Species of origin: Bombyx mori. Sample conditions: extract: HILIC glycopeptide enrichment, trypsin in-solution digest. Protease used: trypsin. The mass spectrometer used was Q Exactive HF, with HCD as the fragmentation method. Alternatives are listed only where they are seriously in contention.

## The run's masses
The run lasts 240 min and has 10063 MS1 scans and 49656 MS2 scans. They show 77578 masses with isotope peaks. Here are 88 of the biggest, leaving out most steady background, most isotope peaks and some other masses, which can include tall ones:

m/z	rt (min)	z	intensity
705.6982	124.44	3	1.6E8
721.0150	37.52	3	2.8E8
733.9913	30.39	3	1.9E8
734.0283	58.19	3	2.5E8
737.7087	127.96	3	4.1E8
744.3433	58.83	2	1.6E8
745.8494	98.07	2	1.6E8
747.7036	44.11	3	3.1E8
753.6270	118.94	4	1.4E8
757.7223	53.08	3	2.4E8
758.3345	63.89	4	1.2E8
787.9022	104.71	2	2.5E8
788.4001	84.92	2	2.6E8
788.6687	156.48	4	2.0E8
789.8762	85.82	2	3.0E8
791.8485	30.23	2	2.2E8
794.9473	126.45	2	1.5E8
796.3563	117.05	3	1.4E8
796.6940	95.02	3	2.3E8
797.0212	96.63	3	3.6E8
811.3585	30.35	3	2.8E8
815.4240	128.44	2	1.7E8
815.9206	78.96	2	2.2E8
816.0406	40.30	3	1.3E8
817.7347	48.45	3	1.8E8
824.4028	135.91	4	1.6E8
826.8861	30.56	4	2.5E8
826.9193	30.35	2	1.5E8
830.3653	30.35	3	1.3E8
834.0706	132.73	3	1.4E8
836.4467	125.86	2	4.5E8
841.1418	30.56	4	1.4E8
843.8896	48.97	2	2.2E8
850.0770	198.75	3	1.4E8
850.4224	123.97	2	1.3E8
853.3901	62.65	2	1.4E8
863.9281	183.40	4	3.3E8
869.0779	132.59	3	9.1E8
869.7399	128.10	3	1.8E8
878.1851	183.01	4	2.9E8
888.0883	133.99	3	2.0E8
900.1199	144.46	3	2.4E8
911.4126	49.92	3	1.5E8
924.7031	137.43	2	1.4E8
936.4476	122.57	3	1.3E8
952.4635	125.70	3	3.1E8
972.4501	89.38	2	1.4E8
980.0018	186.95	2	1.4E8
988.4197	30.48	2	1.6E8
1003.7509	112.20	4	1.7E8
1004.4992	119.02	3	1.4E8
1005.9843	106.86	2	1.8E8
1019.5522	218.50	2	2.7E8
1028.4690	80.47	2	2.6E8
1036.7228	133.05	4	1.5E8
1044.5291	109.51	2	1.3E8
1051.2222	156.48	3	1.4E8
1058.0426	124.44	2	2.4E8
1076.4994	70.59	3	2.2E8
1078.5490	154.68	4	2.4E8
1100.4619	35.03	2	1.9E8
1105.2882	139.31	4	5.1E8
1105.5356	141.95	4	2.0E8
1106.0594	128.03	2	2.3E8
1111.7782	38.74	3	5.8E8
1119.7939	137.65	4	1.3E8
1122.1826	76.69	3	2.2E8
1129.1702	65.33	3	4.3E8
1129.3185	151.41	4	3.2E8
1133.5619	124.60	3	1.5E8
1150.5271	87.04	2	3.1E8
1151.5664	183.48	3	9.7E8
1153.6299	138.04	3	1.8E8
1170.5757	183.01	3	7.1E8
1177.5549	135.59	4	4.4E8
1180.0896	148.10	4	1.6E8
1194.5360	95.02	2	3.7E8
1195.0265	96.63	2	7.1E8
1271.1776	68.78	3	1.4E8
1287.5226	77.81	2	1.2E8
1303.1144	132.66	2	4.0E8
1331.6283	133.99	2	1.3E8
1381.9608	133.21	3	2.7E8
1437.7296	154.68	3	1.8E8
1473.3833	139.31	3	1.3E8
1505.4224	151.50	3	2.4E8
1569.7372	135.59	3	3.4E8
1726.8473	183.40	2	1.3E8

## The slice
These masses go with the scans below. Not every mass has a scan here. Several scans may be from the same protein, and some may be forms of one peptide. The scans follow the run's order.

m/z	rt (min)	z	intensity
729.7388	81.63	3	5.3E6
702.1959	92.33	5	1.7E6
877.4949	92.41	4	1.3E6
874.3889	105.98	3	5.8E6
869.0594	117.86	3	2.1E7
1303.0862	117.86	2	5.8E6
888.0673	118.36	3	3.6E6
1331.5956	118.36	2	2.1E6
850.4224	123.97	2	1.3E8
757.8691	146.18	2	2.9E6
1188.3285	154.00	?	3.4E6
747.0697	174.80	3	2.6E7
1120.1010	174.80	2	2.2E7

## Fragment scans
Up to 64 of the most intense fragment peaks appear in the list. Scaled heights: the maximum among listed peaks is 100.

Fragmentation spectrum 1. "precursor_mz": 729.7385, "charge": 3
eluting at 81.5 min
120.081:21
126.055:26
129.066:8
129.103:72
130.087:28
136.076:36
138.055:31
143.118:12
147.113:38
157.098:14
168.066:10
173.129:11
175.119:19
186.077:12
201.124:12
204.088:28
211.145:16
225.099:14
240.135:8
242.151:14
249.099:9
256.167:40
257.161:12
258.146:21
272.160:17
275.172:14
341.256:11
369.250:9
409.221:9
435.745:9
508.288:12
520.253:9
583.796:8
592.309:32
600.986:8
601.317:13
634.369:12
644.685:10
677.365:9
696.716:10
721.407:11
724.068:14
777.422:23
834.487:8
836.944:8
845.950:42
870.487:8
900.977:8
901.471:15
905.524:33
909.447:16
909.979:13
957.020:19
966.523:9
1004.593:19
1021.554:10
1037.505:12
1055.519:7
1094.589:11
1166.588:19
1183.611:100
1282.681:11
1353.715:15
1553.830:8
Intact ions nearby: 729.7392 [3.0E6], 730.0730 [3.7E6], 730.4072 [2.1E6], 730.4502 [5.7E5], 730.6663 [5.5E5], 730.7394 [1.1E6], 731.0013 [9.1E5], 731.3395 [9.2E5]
Candidate: VGIVQHSIAVPTDRPVNEQK (confidence 75%); else VGVIQHSIAVPTDRPVNEQK (confidence 25%)
The order of two neighbouring residues is in doubt.
Peak identities under the best match: y1 147.113; y2 275.172; y7 870.487; y7++ 435.745; y10 1183.611; y10++ 592.309; y11 1282.681; y12 1353.715; y12++ 677.365; y14 1553.830; y14++ 777.422; y15++ 845.950; y16++ 909.979; y19+++ 696.716; b2 157.098; b4 369.250; b6 634.369; b7 721.407; b8 834.487; b9 905.524; b10 1004.593; b18++ 957.020; y1-NH3 130.087; y2-H2O 257.161; y2-NH3 258.146; y10-NH3 1166.588; y10-NH3++ 583.796; y15-H2O++ 836.944; y16-H2O++ 900.977; y16-NH3++ 901.471; a2 129.103; a4 341.256; precursor-NH3+++ 724.068; int SI-CO 173.129; int SI 201.124; int HS 225.099; int SIA 272.160; int HSIA 409.221

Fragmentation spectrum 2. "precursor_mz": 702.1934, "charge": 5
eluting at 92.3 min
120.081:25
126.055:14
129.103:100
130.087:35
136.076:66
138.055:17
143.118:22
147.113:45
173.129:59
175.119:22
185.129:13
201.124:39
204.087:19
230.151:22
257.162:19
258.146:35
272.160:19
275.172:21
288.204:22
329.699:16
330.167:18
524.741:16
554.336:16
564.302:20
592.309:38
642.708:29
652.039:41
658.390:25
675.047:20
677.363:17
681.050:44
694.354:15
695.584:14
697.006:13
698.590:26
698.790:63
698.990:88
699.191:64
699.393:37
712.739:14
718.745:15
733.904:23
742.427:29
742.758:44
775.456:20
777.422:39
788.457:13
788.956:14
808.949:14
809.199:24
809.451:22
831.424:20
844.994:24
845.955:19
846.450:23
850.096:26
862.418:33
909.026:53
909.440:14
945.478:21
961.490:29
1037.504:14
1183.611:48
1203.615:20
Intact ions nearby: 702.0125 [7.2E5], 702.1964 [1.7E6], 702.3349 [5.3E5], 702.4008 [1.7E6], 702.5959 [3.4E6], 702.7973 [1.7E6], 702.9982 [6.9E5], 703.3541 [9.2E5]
Candidate: DEQTRPPRIVKVGIVQHSIAVPTDRPVNEQK (confidence 90%)
Peak identities: y1 147.113; y2 275.172; y10 1183.611; y10++ 592.309; y12++ 677.363; y13++ 733.904; y14++ 777.422; y15++ 845.955; y15+++ 564.302; b15++ 844.994; b16++ 909.026; b17+++ 652.039; b18+++ 681.050; b19+++ 718.745; b20+++ 742.427; y1-H2O 129.103; y1-NH3 130.087; y2-H2O 257.162; y2-NH3 258.146; precursor-H2O^5 698.590; precursor-NH3^5 698.790; int SIA 272.160; precursor-NH3^5 iso1 698.990; precursor-NH3^5 iso2 699.191; precursor-NH3^5 iso3 699.393; b20+++ iso1 742.758; y15++ iso1 846.450

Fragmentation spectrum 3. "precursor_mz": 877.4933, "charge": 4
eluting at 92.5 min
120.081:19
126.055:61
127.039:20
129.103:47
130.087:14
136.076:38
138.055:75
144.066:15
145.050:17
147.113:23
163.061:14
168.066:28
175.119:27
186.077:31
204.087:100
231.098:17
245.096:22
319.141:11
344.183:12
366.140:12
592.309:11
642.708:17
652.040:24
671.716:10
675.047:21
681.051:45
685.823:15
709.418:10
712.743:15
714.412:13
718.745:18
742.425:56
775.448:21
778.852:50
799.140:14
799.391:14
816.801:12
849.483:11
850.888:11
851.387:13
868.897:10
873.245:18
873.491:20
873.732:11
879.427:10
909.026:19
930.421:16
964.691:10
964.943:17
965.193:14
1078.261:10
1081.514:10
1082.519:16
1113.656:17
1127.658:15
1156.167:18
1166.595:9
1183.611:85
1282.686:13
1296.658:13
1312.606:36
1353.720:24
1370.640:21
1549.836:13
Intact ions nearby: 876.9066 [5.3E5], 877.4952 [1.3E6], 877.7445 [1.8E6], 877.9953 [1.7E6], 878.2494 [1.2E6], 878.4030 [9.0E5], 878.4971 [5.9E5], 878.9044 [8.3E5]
The same neutral mass as scan 2, at another charge and at about the same time. The peaks in common include scan 2's b16++, b17+++, b18+++, b19+++, b20+++, y1, y10 and y10++.
Candidate: DEQTRPPRIVKVGIVQHSIAVPTDRPVNEQK (confidence 90%)
Peak identities: y1 147.113; y10 1183.611; y10++ 592.309; y11 1282.686; y12 1353.720; b16++ 909.026; b17+++ 652.040; b18+++ 681.051; b19+++ 718.745; b20+++ 742.425; b21+++ 775.448; b29+++ 1078.261; y1-H2O 129.103; y1-NH3 130.087; y10-NH3 1166.595

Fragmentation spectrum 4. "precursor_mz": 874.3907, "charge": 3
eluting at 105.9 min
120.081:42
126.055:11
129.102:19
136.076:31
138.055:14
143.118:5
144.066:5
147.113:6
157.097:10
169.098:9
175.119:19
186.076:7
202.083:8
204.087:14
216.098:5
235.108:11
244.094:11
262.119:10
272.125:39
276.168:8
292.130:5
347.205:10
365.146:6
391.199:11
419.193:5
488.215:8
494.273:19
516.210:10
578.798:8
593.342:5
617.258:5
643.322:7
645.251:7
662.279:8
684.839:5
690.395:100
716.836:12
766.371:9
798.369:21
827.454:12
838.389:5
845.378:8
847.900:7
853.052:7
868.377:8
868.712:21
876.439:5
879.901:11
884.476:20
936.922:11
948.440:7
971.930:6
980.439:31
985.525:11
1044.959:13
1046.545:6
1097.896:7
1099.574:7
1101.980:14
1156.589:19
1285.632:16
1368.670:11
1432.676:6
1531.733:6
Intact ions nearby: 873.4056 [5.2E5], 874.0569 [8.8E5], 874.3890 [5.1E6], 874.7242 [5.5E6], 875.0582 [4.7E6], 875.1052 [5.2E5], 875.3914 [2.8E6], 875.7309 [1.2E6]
Candidate: VGDFNESNYYM(ox)EGNTGHPVFATR (confidence 99%)
Peak identities: y1 175.119; y2 276.168; y3 347.205; y4 494.273; y5 593.342; y6 690.395; y7 827.454; y8 884.476; y9 985.525; y10 1099.574; y11 1156.589; y11++ 578.798; y12 1285.632; y12++ 643.322; y13 1432.676; y13++ 716.836; y14++ 798.369; y15++ 879.901; y16++ 936.922; y17++ 980.439; y18++ 1044.959; y19++ 1101.980; b2 157.097; b3 272.125; b4 419.193; b6 662.279; y13-CH4SO 1368.670; y13-CH4SO++ 684.839; y14-CH4SO 1531.733; y14-CH4SO++ 766.371; y15-CH4SO++ 847.900; y17-CH4SO++ 948.440; y17-NH3++ 971.930; b5-NH3 516.210; b6-NH3 645.251; a2 129.102; a4 391.199; precursor-CH4SO+++ 853.052; precursor-H2O+++ 868.377; precursor-NH3+++ 868.712; int SN 202.083; int NT 216.098; int NE 244.094; int FN 262.119; int SNY 365.146; imm(F) 120.081; imm(Y) 136.076

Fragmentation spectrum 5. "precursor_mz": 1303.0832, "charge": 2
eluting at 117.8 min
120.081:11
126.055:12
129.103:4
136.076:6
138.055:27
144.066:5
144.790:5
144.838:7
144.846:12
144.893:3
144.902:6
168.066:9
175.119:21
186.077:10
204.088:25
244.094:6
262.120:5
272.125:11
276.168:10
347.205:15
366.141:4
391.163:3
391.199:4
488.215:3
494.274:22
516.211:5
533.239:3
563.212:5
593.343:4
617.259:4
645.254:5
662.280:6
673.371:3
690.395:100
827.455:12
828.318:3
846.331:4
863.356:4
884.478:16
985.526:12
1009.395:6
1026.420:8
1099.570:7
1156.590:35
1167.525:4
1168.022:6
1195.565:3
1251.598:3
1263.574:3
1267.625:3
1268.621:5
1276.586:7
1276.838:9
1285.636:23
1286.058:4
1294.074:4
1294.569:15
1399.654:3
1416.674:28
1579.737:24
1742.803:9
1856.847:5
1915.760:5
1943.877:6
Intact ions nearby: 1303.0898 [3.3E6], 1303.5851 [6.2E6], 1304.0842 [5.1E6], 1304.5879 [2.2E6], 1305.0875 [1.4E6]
Compared with scan 4, this peptide measures about 16.00 Da lighter. Recurring here: scan 4's y5, y6, y7, y8, y9, y10, y11 and y12. Shifted by that mass: scan 4's y13 to 1416.674.
Candidate: VGDFNESNYYMEGNTGHPVFATR (confidence 99%)
Peak identities: y1 175.119; y2 276.168; y3 347.205; y4 494.274; y5 593.343; y6 690.395; y7 827.455; y8 884.478; y9 985.526; y10 1099.570; y11 1156.590; y12 1285.636; y13 1416.674; y14 1579.737; y15 1742.803; y16 1856.847; y17 1943.877; y20++ 1167.525; b3 272.125; b5 533.239; b6 662.280; b8 863.356; b9 1026.420; b17 1915.760; y6-NH3 673.371; y12-H2O 1267.625; y13-NH3 1399.654; b5-NH3 516.211; b6-NH3 645.254; b8-NH3 846.331; b9-NH3 1009.395; a2 129.103; precursor-H2O++ 1294.074; precursor-NH3++ 1294.569; int NE 244.094; int FN 262.120; int FNE 391.163; imm(F) 120.081; imm(Y) 136.076; y20++ iso1 1168.022

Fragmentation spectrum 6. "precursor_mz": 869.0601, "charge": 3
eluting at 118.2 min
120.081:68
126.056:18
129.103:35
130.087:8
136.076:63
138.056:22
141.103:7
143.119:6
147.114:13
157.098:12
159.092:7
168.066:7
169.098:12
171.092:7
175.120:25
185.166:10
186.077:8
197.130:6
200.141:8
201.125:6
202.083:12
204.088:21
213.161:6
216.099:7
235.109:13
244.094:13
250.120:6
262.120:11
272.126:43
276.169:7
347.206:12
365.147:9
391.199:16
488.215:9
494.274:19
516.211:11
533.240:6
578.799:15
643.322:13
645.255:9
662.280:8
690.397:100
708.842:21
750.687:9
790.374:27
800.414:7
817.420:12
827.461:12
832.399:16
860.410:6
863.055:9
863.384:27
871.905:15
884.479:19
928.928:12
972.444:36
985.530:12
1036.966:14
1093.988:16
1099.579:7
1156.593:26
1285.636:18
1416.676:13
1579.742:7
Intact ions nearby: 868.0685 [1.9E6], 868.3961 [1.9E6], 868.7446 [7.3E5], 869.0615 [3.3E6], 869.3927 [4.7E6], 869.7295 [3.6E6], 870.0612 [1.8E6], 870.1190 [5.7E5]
Same neutral mass as scan 5, at another charge and at about the same time. Recurring here: scan 5's y7, y8, y9, y10, y11, y12, y13 and y14.
Candidate: VGDFNESNYYMEGNTGHPVFATR (confidence 99%)
Peak identities: y1 175.120; y2 276.169; y3 347.206; y4 494.274; y6 690.397; y7 827.461; y8 884.479; y9 985.530; y10 1099.579; y11 1156.593; y11++ 578.799; y12 1285.636; y12++ 643.322; y13 1416.676; y13++ 708.842; y14 1579.742; y14++ 790.374; y15++ 871.905; y16++ 928.928; y17++ 972.444; y18++ 1036.966; y19++ 1093.988; b2 157.098; b3 272.126; b5 533.240; b6 662.280; b5-NH3 516.211; b6-NH3 645.255; a2 129.103; precursor-H2O+++ 863.055; precursor-NH3+++ 863.384; int PV 197.130; int SN 202.083; int NT 216.099; int NE 244.094; int FN 262.120; int SNY 365.147; imm(F) 120.081; imm(Y) 136.076

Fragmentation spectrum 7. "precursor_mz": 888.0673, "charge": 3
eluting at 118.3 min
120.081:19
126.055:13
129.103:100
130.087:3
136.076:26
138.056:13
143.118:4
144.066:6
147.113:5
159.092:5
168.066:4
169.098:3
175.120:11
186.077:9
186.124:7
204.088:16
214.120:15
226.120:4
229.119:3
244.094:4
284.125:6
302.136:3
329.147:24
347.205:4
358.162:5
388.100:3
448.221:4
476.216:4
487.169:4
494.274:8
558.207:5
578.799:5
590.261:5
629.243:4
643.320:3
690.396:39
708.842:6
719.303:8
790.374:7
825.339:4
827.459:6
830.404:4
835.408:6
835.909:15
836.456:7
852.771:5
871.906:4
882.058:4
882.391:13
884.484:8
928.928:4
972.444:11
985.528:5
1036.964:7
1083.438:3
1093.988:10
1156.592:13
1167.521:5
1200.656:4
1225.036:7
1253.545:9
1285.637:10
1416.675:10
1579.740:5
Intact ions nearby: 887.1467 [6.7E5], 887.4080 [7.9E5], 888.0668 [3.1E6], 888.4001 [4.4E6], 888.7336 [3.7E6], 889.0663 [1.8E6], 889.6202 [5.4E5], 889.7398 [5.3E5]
Compared with scan 6, the neutral mass is about 57.02 Da heavier. Shared peaks include scan 6's y13++, y14, y14++, y15++, y16++, y17++, y18++ and y19++. Shifted by that mass: that scan's b2 to 214.120, b3 to 329.147, b5 to 590.261, b6 to 719.303.
Candidate: (cam)-VGDFNESNYYMEGNTGHPVFATR (confidence 85%)
Peak identities: y1 175.120; y3 347.205; y4 494.274; y6 690.396; y7 827.459; y8 884.484; y9 985.528; y11 1156.592; y11++ 578.799; y12 1285.637; y12++ 643.320; y13 1416.675; y13++ 708.842; y14 1579.740; y14++ 790.374; y15++ 871.906; y16++ 928.928; y17++ 972.444; y18++ 1036.964; y19++ 1093.988; y20++ 1167.521; y21++ 1225.036; y22++ 1253.545; b2 214.120; b3 329.147; b4 476.216; b5 590.261; b6 719.303; b9 1083.438; a1 129.103; a2 186.124; a4 448.221; precursor-H2O+++ 882.058; precursor-NH3+++ 882.391; int NE 244.094; imm(F) 120.081; imm(Y) 136.076

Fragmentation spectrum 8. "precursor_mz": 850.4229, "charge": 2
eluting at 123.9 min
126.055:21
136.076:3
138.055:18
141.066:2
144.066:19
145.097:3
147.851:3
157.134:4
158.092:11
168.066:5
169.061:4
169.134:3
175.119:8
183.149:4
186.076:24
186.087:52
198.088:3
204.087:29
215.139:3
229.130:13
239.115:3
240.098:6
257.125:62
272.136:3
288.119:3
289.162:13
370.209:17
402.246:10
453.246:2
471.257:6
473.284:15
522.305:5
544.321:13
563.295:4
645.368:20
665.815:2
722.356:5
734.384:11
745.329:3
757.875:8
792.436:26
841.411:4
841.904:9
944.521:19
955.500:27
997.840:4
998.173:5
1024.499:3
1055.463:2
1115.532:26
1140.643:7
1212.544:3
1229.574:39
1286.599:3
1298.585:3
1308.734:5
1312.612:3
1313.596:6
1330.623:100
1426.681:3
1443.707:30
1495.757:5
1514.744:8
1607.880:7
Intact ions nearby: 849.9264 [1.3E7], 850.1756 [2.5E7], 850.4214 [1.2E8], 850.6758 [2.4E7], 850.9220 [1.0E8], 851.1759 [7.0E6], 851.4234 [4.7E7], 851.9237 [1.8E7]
Candidate: NAAITNC(cam)YFTAAINR (confidence 99%)
Peak identities: y1 175.119; y2 289.162; y3 402.246; y4 473.284; y5 544.321; y6 645.368; y7 792.436; y8 955.500; y9 1115.532; y10 1229.574; y11 1330.623; y11++ 665.815; y12 1443.707; y12++ 722.356; y13 1514.744; y13++ 757.875; b2 186.087; b3 257.125; b4 370.209; b5 471.257; b7 745.329; b9 1055.463; b12 1298.585; y2-NH3 272.136; y10-NH3 1212.544; y11-H2O 1312.612; y11-NH3 1313.596; y12-NH3 1426.681; b2-NH3 169.061; b3-H2O 239.115; b3-NH3 240.098; b5-H2O 453.246; a2 158.092; a3 229.130; precursor-H2O++ 841.411; precursor-NH3++ 841.904; int IT 215.139; imm(Y) 136.076

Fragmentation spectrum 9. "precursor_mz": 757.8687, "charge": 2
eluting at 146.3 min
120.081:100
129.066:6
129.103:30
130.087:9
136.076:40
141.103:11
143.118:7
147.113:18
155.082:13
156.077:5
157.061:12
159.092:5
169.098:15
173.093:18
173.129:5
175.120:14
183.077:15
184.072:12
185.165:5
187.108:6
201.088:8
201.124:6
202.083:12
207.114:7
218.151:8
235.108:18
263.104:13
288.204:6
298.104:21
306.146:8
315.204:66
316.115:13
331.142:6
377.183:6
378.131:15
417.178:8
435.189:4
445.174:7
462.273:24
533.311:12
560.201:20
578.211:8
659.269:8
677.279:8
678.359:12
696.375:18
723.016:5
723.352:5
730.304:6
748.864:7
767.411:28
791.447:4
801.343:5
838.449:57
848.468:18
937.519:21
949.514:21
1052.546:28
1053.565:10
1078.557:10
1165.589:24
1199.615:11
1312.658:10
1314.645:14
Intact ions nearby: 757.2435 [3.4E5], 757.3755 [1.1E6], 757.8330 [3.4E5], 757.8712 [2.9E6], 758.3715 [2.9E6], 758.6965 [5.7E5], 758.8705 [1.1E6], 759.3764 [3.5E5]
Candidate: EADFDVAAYAFPAK (confidence 99%)
Peak identities: y1 147.113; y2 218.151; y3 315.204; y4 462.273; y5 533.311; y6 696.375; y7 767.411; y8 838.449; y9 937.519; y10 1052.546; y11 1199.615; y12 1314.645; b2 201.088; b3 316.115; b5 578.211; b6 677.279; y1-H2O 129.103; y1-NH3 130.087; y2-NH3 201.124; b2-H2O 183.077; b3-H2O 298.104; b4-H2O 445.174; b5-H2O 560.201; b6-H2O 659.269; b7-H2O 730.304; b8-H2O 801.343; a2 173.093; precursor-H2O++ 748.864; int PA-CO 141.103; int PA 169.098; int AY-CO 207.114; int AY 235.108; int DF 263.104; int AAY 306.146; int AAYA 377.183; int DFD 378.131; imm(F) 120.081; imm(Y) 136.076

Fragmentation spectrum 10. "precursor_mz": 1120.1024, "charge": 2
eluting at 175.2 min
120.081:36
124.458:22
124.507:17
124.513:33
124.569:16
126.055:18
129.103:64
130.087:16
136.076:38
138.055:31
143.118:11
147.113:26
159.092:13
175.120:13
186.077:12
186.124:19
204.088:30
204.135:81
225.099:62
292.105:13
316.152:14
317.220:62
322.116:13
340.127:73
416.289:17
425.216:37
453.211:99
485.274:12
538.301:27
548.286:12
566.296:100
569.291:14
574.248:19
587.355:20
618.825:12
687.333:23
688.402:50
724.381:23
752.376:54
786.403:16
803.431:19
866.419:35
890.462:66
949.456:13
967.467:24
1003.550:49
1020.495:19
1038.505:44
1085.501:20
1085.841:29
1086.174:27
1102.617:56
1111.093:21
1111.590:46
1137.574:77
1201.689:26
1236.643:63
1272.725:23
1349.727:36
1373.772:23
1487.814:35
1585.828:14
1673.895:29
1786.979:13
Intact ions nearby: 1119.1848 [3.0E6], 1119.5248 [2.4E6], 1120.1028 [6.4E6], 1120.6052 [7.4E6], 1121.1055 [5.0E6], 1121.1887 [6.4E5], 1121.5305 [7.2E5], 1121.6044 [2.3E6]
Candidate: HSDILWNTAVVISDTGNVIGK (confidence 99%)
Peak identities: y1 147.113; y2 204.135; y3 317.220; y4 416.289; y6 587.355; y7 688.402; y8 803.431; y9 890.462; y10 1003.550; y11 1102.617; y12 1201.689; y13 1272.725; y14 1373.772; y15 1487.814; y16 1673.895; y17 1786.979; b2 225.099; b3 340.127; b4 453.211; b5 566.296; b6 752.376; b7 866.419; b8 967.467; b9 1038.505; b10 1137.574; b10++ 569.291; b11 1236.643; b11++ 618.825; b12 1349.727; y1-H2O 129.103; y1-NH3 130.087; y2-H2O 186.124; y8-NH3 786.403; b3-H2O 322.116; b5-H2O 548.286; b8-H2O 949.456; b9-H2O 1020.495; a4 425.216; a5 538.301; a6 724.381; precursor-H2O++ 1111.093; precursor-NH3++ 1111.590; int SDI 316.152; imm(W) 159.092

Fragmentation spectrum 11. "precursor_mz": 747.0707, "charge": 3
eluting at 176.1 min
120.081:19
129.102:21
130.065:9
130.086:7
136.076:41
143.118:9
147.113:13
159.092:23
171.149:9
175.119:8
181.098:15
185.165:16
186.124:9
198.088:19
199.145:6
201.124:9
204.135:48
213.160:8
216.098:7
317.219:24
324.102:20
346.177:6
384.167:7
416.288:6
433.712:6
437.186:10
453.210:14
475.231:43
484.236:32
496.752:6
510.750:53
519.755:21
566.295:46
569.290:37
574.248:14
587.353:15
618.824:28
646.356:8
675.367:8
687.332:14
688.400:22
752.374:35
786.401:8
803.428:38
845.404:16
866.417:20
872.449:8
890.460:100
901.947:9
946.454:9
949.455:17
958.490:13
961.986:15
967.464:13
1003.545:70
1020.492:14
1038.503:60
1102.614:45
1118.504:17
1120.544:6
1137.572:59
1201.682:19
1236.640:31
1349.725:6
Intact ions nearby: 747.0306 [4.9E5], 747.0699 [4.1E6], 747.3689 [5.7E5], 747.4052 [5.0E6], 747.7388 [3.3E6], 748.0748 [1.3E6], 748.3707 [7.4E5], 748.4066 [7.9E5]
Same neutral mass as scan 10, at another charge. Recurring here: scan 10's y4, y6, y7, y8, y9, y10, y11 and y12.
Candidate: HSDILWNTAVVISDTGNVIGK (confidence 99%)
Peak identities: y1 147.113; y2 204.135; y3 317.219; y4 416.288; y6 587.353; y7 688.400; y8 803.428; y9 890.460; y10 1003.545; y11 1102.614; y12 1201.682; b4 453.210; b5 566.295; b6 752.374; b7 866.417; b7++ 433.712; b8 967.464; b8++ 484.236; b9 1038.503; b9++ 519.755; b10 1137.572; b10++ 569.290; b11 1236.640; b11++ 618.824; b12 1349.725; b12++ 675.367; b18++ 961.986; y1-H2O 129.102; y1-NH3 130.086; y2-H2O 186.124; y8-NH3 786.401; y9-H2O 872.449; b8-H2O 949.455; b8-H2O++ 475.231; b9-H2O 1020.492; b9-H2O++ 510.750; b10-NH3 1120.544; int VV-CO 171.149; int VI-CO 185.165; int NT-H2O 198.088; int VV 199.145; int IS 201.124; int VI 213.160; int NT 216.098; imm(W) 159.092

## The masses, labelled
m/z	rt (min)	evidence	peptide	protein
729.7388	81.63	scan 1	VGIVQHSIAVPTDRPVNEQK (uncertain)	Beta-ureidopropionase (D2Y5R5), if the peptide is right
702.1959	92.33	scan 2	DEQTRPPRIVKVGIVQHSIAVPTDRPVNEQK	Beta-ureidopropionase (D2Y5R5)
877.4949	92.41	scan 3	DEQTRPPRIVKVGIVQHSIAVPTDRPVNEQK	Beta-ureidopropionase (D2Y5R5)
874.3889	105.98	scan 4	VGDFNESNYYM(ox)EGNTGHPVFATR	Beta-ureidopropionase (D2Y5R5)
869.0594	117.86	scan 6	VGDFNESNYYMEGNTGHPVFATR	Beta-ureidopropionase (D2Y5R5)
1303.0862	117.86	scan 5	VGDFNESNYYMEGNTGHPVFATR	Beta-ureidopropionase (D2Y5R5)
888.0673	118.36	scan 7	(cam)-VGDFNESNYYMEGNTGHPVFATR	Beta-ureidopropionase (D2Y5R5)
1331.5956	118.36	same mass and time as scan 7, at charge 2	(cam)-VGDFNESNYYMEGNTGHPVFATR	Beta-ureidopropionase (D2Y5R5)
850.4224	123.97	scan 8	NAAITNC(cam)YFTAAINR	Beta-ureidopropionase (D2Y5R5)
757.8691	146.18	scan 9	EADFDVAAYAFPAK	Beta-ureidopropionase (D2Y5R5)
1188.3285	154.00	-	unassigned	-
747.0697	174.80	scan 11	HSDILWNTAVVISDTGNVIGK	Beta-ureidopropionase (D2Y5R5)
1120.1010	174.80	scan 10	HSDILWNTAVVISDTGNVIGK	Beta-ureidopropionase (D2Y5R5)

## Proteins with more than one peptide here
- Scans 2, 3, 4, 5, 6, 7, 8, 9, 10 and 11: 5 peptides of Beta-ureidopropionase (100329149, D2Y5R5). These scans cover residues 49-93, 173-193, 202-224 and 276-290 of its 391 residues. Scan 1 may belong here too.